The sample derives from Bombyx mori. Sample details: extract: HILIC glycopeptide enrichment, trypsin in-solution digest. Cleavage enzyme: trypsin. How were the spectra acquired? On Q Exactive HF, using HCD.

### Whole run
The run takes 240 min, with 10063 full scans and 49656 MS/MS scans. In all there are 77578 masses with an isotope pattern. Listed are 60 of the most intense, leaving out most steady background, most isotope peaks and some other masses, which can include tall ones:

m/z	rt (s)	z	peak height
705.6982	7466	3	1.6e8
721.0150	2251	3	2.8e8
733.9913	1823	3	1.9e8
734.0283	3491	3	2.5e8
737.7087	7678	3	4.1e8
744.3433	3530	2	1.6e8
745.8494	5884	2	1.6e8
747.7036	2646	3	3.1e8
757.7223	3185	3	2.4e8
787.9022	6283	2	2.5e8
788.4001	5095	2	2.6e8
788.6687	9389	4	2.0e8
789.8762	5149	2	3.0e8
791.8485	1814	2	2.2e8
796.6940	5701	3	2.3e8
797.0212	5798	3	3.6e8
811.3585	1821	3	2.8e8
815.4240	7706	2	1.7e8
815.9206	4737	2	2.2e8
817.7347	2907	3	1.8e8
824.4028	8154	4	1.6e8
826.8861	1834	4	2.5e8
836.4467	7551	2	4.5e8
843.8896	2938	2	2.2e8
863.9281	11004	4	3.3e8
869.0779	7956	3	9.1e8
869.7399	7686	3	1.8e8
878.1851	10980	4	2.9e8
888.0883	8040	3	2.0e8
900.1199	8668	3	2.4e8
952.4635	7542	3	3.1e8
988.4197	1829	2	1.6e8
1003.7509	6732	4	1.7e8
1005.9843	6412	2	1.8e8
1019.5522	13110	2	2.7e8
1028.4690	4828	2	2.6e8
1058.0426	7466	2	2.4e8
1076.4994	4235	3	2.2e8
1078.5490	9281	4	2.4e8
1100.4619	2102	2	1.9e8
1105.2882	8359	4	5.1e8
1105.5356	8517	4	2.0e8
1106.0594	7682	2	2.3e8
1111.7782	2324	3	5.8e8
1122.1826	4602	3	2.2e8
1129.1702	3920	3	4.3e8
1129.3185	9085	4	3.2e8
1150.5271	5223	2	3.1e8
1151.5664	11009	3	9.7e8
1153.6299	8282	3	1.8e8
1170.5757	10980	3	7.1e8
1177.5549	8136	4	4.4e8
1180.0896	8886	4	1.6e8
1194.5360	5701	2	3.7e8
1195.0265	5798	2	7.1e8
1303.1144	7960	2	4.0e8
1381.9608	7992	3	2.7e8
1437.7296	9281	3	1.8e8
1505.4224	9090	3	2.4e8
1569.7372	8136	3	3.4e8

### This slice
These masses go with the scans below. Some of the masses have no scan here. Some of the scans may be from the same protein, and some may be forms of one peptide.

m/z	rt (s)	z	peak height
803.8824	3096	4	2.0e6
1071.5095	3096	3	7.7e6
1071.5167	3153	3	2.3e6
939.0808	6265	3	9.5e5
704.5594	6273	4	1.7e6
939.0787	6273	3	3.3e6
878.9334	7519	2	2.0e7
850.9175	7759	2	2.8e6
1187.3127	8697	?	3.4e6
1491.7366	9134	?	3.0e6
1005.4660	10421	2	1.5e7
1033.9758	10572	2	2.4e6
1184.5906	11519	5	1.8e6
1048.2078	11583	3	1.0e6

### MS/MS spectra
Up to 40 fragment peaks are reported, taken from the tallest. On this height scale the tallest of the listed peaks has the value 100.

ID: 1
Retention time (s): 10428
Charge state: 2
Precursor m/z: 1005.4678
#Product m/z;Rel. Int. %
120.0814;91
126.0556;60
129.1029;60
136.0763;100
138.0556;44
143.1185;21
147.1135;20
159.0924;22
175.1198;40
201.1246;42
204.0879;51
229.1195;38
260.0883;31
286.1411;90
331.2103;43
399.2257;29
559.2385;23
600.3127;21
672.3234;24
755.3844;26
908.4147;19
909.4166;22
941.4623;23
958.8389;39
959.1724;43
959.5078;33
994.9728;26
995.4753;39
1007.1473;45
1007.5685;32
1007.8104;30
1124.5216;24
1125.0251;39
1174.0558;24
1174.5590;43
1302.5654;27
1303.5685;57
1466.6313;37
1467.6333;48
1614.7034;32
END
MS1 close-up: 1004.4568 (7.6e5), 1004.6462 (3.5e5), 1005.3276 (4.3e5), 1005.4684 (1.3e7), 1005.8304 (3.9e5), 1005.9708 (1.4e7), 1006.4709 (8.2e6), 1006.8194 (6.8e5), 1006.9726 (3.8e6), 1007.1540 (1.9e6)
Top hit: DLGLFYGSSYFC(cam)GPDGVR
Assignment confidence: 0.90
Could also be: n/a
Fragment assignments: 120.0814 (imm F); 136.0763 (imm Y); 175.1198 (y1); 201.1246 (a2); 229.1195 (b2); 286.1411 (b3); 331.2103 (y3); 399.2257 (b4); 600.3127 (y6); 1467.6333 (b13)

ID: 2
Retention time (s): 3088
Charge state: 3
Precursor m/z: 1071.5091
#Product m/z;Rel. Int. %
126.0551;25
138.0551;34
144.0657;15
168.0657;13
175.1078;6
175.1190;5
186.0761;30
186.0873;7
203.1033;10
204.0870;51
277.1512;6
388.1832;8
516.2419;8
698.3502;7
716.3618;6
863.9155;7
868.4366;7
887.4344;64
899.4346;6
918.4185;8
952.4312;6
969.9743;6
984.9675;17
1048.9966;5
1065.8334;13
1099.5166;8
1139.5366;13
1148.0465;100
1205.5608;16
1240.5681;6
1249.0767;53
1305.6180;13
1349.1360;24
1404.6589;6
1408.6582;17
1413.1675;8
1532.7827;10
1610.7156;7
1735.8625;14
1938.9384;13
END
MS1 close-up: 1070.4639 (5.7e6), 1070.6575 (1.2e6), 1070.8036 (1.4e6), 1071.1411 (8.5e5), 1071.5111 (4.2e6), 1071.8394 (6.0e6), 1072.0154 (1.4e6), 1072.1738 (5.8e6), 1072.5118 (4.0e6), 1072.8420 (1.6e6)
Top hit: TTGQQSISDPTQGNAGAANASRPDPTATNNNR
Assignment confidence: 0.90
Could also be: n/a
Fragment assignments: 175.1078 (a2); 175.1190 (y1); 186.0873 (internal-GQ); 203.1033 (b2); 388.1832 (b4); 516.2419 (b5); 698.3502 (b7-H2O); 716.3618 (b7); 863.9155 (y17 2+); 887.4344 (y8); 899.4346 (y18 2+); 918.4185 (b9); 984.9675 (y20 2+); 1048.9966 (y21 2+); 1065.8334 (precursor-NH3 3+); 1099.5166 (y10); 1139.5366 (y23-NH3 2+); 1148.0465 (y23 2+); 1205.5608 (y24 2+); 1240.5681 (y25-NH3 2+); 1249.0767 (y25 2+); 1305.6180 (y26 2+); 1349.1360 (y27 2+); 1404.6589 (y28-NH3 2+); 1413.1675 (y28 2+)

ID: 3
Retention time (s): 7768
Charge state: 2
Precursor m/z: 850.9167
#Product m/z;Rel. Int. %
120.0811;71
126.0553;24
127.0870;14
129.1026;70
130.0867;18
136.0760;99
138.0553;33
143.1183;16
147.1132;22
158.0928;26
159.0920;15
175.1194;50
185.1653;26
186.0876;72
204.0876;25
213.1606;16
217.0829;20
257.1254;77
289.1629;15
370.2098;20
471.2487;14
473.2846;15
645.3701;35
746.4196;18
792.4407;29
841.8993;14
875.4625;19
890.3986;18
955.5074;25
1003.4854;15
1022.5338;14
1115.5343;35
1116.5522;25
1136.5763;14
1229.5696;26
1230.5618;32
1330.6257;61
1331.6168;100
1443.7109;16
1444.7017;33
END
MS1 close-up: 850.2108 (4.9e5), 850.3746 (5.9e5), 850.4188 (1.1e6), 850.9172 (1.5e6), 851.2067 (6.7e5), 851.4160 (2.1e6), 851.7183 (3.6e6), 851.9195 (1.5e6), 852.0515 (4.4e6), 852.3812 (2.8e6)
Top hit: NAAITNC(cam)YFTAAINR with an M+1 precursor
Assignment confidence: 0.60
Could also be: NAAITN(deam)C(cam)YFTAAINR, 0.30
The 1 Da shift has two readings: isotope or deamidation.
Fragment assignments (top candidate): 120.0811 (imm F); 136.0760 (imm Y); 158.0928 (a2); 175.1194 (y1); 186.0876 (b2); 257.1254 (b3); 289.1629 (y2); 370.2098 (b4); 473.2846 (y4); 645.3701 (y6); 792.4407 (y7); 841.8993 (precursor-NH3 2+); 955.5074 (y8); 1115.5343 (y9); 1229.5696 (y10); 1330.6257 (y11); 1443.7109 (y12)

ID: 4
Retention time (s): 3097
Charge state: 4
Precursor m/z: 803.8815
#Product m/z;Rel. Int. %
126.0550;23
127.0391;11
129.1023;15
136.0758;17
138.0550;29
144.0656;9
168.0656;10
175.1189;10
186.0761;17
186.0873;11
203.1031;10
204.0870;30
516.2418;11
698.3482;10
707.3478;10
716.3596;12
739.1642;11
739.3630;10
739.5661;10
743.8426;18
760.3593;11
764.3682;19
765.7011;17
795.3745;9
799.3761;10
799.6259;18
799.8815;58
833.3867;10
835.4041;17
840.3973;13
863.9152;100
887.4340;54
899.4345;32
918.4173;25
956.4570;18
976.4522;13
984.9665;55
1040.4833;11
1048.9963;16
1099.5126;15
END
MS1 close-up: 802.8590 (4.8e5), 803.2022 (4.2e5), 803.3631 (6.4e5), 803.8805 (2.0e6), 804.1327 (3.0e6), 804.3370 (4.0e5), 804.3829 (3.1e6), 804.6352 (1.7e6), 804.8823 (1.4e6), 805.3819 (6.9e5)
Same neutral mass as scan 2, at another charge and at about the same time. Recurring here: scan 2's b9, y1, y8, y10, y17 2+, y18 2+, y20 2+ and y21 2+.
Top hit: TTGQQSISDPTQGNAGAANASRPDPTATNNNR
Assignment confidence: 0.99
Could also be: n/a
Fragment assignments: 175.1189 (y1); 186.0873 (internal-GQ); 203.1031 (b2); 516.2418 (b5); 698.3482 (b7-H2O); 707.3478 (y13 2+); 716.3596 (b7); 764.3682 (y14 2+); 765.7011 (y23 3+); 799.3761 (precursor-H2O 4+); 799.6259 (precursor-NH3 4+); 799.8815 (y15 2+); 835.4041 (y16 2+); 863.9152 (y17 2+); 887.4340 (y8); 899.4345 (y18 2+); 918.4173 (b9); 956.4570 (y19 2+); 976.4522 (y20-NH3 2+); 984.9665 (y20 2+); 1040.4833 (y21-NH3 2+); 1048.9963 (y21 2+); 1099.5126 (y10)

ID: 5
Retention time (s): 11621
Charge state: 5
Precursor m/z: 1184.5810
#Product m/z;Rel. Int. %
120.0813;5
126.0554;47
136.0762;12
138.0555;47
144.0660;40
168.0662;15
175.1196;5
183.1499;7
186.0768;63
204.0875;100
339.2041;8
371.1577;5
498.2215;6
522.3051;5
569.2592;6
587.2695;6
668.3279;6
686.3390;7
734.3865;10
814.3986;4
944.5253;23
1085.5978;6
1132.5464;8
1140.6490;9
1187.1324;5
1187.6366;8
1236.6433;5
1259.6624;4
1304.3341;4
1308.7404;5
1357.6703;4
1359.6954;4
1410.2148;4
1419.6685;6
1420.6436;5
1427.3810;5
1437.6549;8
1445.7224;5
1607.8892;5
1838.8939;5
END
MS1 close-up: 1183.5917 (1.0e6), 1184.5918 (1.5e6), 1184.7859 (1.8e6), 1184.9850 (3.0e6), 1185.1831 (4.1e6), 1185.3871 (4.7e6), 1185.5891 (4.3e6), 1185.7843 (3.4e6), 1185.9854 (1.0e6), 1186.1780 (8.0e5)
Top hit: unknown

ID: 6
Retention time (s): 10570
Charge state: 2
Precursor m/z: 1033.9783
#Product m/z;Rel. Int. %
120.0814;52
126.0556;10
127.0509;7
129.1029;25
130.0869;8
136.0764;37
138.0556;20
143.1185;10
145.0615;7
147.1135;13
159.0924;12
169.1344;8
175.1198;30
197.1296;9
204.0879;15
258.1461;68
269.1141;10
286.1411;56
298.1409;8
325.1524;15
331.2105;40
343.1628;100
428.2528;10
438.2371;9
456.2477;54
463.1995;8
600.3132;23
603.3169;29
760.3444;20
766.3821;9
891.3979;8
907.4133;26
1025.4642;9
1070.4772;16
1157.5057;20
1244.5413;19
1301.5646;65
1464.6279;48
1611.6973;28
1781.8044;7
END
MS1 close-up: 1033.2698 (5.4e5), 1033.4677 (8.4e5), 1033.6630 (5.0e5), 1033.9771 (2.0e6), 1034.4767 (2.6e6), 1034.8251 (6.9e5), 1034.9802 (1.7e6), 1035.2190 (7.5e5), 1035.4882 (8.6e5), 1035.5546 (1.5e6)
Compared with scan 1, this peptide measures about 57.02 Da heavier. Shared peaks include scan 1's y1, y3 and y6. Shifted by that mass: that scan's b2 to 286.1411, b3 to 343.1628, b4 to 456.2477.
Top hit: (cam)-DLGLFYGSSYFC(cam)GPDGVR
Assignment confidence: 0.55
Could also be: D(cam)LGLFYGSSYFC(cam)GPDGVR, 0.10; another sequence or form, 0.35
The site of the modification is ambiguous.
Fragment assignments (top candidate): 120.0814 (imm F); 136.0764 (imm Y); 145.0615 (a1); 175.1198 (y1); 258.1461 (a2); 286.1411 (b2); 325.1524 (b3-H2O); 331.2105 (y3); 343.1628 (b3); 428.2528 (a4); 438.2371 (b4-H2O); 456.2477 (b4); 600.3132 (y6); 603.3169 (b5); 760.3444 (y7); 766.3821 (b6); 891.3979 (y16 2+); 907.4133 (y8); 1025.4642 (precursor-NH3 2+); 1070.4772 (y9); 1157.5057 (y10); 1244.5413 (y11); 1301.5646 (y12); 1464.6279 (y13); 1611.6973 (y14); 1781.8044 (y16)

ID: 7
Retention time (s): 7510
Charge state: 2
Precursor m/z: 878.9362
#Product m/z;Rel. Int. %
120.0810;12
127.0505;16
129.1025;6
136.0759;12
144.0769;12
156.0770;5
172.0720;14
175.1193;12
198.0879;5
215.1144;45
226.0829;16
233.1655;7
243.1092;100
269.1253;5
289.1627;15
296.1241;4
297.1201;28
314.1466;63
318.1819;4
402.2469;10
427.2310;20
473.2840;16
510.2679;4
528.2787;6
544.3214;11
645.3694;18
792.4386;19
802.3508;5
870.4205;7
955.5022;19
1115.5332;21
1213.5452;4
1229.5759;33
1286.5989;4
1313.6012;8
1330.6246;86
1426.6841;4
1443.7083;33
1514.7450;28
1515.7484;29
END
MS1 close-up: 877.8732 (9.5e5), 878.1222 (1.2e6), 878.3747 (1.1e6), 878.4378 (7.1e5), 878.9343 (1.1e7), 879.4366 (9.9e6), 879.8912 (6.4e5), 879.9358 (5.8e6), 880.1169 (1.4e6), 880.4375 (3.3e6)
Top hit: (cam)-NAAITNC(cam)YFTAAINR
Assignment confidence: 0.85
Could also be: another sequence or form, 0.15
Fragment assignments: 120.0810 (imm F); 136.0759 (imm Y); 144.0769 (a1); 172.0720 (b1); 175.1193 (y1); 215.1144 (a2); 226.0829 (b2-NH3); 243.1092 (b2); 289.1627 (y2); 297.1201 (b3-NH3); 314.1466 (b3); 402.2469 (y3); 427.2310 (b4); 473.2840 (y4); 510.2679 (b5-H2O); 528.2787 (b5); 544.3214 (y5); 645.3694 (y6); 792.4386 (y7); 802.3508 (b7); 870.4205 (precursor-NH3 2+); 955.5022 (y8); 1115.5332 (y9); 1229.5759 (y10); 1313.6012 (y11-NH3); 1330.6246 (y11); 1426.6841 (y12-NH3); 1443.7083 (y12); 1514.7450 (y13); 1515.7484 (y13 isotope)

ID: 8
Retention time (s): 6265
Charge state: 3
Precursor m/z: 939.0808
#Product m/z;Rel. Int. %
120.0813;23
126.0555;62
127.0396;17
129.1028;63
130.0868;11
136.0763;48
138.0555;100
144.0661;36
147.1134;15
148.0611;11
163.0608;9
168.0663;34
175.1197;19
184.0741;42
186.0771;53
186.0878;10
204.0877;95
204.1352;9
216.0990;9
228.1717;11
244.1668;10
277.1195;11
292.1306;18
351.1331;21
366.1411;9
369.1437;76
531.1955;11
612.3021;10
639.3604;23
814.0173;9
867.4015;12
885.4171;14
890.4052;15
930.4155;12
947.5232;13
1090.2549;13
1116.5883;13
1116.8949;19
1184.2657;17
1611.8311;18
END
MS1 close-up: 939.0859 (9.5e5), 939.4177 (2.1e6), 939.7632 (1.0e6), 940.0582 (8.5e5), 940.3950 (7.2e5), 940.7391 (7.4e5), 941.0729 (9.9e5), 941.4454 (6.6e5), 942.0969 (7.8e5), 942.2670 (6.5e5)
Top hit: FEVHADSVLEDDEEDEESKYASSGK
Assignment confidence: 0.60
Could also be: another sequence or form, 0.40
Fragment assignments: 120.0813 (imm F); 129.1028 (y1-H2O); 130.0868 (y1-NH3); 136.0763 (imm Y); 147.1134 (y1); 204.1352 (y2); 277.1195 (b2); 612.3021 (y6); 814.0173 (y22 3+); 867.4015 (b8-H2O); 885.4171 (b8)

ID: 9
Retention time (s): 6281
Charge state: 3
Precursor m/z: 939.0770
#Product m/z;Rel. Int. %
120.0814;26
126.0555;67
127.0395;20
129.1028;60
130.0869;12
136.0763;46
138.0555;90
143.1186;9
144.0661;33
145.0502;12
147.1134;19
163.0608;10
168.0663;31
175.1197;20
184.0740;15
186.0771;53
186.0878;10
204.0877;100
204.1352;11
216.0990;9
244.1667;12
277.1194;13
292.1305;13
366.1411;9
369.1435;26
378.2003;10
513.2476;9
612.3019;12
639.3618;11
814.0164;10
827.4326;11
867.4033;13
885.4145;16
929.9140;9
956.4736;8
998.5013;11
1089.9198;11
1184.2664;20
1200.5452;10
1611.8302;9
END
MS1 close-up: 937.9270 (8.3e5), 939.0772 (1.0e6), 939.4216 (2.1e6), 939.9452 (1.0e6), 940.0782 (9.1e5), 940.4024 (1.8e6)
Top hit: FEVHADSVLEDDEEDEESKYASSGK
Assignment confidence: 0.90
Could also be: n/a
Fragment assignments: 120.0814 (imm F); 129.1028 (y1-H2O); 130.0869 (y1-NH3); 136.0763 (imm Y); 147.1134 (y1); 204.1352 (y2); 277.1194 (b2); 378.2003 (y4); 513.2476 (b4); 612.3019 (y6); 814.0164 (y22 3+); 827.4326 (y8); 867.4033 (b8-H2O); 885.4145 (b8); 956.4736 (y9); 998.5013 (b9); 1200.5452 (y11)

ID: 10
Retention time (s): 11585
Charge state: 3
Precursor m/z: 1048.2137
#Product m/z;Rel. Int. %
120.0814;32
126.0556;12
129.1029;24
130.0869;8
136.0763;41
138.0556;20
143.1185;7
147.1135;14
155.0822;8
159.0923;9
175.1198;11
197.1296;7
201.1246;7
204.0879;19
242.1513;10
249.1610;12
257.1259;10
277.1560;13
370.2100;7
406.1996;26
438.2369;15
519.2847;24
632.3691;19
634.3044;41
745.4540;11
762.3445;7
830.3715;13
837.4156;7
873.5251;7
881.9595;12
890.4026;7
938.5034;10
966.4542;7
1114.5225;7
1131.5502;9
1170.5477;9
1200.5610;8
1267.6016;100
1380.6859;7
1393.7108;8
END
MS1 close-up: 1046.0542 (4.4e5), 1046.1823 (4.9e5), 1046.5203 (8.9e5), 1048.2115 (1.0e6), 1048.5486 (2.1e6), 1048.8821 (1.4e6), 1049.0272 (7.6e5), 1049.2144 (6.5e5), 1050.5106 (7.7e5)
Top hit: LYEIILQNYNELQQLPGFENDAVYQK
Assignment confidence: 0.99
Could also be: n/a
Fragment assignments: 120.0814 (imm F); 129.1029 (y1-H2O); 130.0869 (y1-NH3); 136.0763 (imm Y); 147.1135 (y1); 155.0822 (internal-PG); 242.1513 (internal-LQ); 249.1610 (a2); 257.1259 (internal-QQ); 277.1560 (b2); 370.2100 (internal-LQQ); 406.1996 (b3); 438.2369 (y3); 519.2847 (b4); 632.3691 (b5); 634.3044 (y11 2+); 745.4540 (b6); 837.4156 (y7); 966.4542 (y8); 1170.5477 (y10); 1267.6016 (y11); 1380.6859 (y12); 1393.7108 (b11)

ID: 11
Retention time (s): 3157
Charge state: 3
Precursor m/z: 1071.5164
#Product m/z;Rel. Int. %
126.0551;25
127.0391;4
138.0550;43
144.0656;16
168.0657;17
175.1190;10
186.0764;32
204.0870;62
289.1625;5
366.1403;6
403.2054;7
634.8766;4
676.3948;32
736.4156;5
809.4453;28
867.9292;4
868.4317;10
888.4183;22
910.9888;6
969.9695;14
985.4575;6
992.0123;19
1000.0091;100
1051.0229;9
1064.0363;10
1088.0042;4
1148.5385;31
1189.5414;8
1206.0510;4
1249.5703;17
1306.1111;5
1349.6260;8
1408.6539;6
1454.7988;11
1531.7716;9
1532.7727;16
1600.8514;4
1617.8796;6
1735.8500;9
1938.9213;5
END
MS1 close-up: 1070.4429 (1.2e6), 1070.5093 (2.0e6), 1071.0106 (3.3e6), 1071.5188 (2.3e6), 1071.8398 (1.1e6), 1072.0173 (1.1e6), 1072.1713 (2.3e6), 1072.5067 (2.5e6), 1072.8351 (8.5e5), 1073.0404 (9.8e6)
Top hit: TTGQQSISDPTQGNAGAANASRPDPTATNNNR
Assignment confidence: 0.60
Could also be: another sequence or form, 0.40
Fragment assignments: 175.1190 (y1); 289.1625 (y2); 403.2054 (y3)

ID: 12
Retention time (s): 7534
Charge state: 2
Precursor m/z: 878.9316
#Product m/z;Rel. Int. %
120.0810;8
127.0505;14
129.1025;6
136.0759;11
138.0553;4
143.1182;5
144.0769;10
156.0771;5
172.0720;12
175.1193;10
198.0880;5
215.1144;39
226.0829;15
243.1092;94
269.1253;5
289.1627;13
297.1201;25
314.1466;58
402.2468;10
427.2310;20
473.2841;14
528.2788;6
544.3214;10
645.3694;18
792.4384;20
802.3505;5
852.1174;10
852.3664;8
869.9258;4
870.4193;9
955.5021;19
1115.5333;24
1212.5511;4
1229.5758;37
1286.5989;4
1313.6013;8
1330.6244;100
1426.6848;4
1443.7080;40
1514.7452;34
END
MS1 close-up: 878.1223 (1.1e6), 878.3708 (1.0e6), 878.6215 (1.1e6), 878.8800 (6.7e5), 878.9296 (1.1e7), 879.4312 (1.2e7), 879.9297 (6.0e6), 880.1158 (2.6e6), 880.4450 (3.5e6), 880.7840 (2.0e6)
Same precursor as scan 7 and at about the same time. Recurring here: that scan's y6, y7, y8, y9, y10, y11, y12 and y13.
Top hit: (cam)-NAAITNC(cam)YFTAAINR
Assignment confidence: 0.85
Could also be: another sequence or form, 0.15
Fragment assignments: 120.0810 (imm F); 136.0759 (imm Y); 144.0769 (a1); 172.0720 (b1); 175.1193 (y1); 215.1144 (a2); 226.0829 (b2-NH3); 243.1092 (b2); 289.1627 (y2); 297.1201 (b3-NH3); 314.1466 (b3); 402.2468 (y3); 427.2310 (b4); 473.2841 (y4); 528.2788 (b5); 544.3214 (y5); 645.3694 (y6); 792.4384 (y7); 802.3505 (b7); 869.9258 (precursor-H2O 2+); 870.4193 (precursor-NH3 2+); 955.5021 (y8); 1115.5333 (y9); 1212.5511 (y10-NH3); 1229.5758 (y10); 1313.6013 (y11-NH3); 1330.6244 (y11); 1426.6848 (y12-NH3); 1443.7080 (y12); 1514.7452 (y13)

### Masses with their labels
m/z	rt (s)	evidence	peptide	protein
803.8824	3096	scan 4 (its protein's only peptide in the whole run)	TTGQQSISDPTQGNAGAANASRPDPTATNNNR	Protein hook (A0A8R2QRQ5) (rests on one peptide)
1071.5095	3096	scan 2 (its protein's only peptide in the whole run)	TTGQQSISDPTQGNAGAANASRPDPTATNNNR	Protein hook (A0A8R2QRQ5) (rests on one peptide)
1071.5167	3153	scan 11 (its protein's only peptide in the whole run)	TTGQQSISDPTQGNAGAANASRPDPTATNNNR (uncertain)	Protein hook (A0A8R2QRQ5), if the peptide is right (rests on one peptide)
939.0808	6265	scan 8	FEVHADSVLEDDEEDEESKYASSGK (uncertain)	SRP68, if the peptide is right
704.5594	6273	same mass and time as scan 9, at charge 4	FEVHADSVLEDDEEDEESKYASSGK	SRP68
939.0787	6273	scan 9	FEVHADSVLEDDEEDEESKYASSGK	SRP68
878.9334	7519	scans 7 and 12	(cam)-NAAITNC(cam)YFTAAINR	Beta-ureidopropionase (D2Y5R5)
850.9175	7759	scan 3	NAAITNC(cam)YFTAAINR with an M+1 precursor (uncertain)	Beta-ureidopropionase (D2Y5R5)
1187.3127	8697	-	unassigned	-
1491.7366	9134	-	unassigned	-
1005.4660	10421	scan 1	DLGLFYGSSYFC(cam)GPDGVR	Beta-ureidopropionase (D2Y5R5)
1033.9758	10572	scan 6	(cam)-DLGLFYGSSYFC(cam)GPDGVR (uncertain)	Beta-ureidopropionase (D2Y5R5), if the peptide is right
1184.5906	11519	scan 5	unassigned	-
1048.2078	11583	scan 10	LYEIILQNYNELQQLPGFENDAVYQK	SRP68

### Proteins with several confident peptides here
- Scans 1, 3, 7 and 12: 2 peptides of Beta-ureidopropionase (100329149, D2Y5R5). These scans cover residues 276-290 and 311-328 of its 391 residues. Scan 6 may belong here too.
- Scans 9 and 10: 2 peptides of Signal recognition particle subunit SRP68 (SRP68, Q0N2R7). These scans cover residues 392-417 and 487-511 of its 599 residues. Scan 8 may belong here too.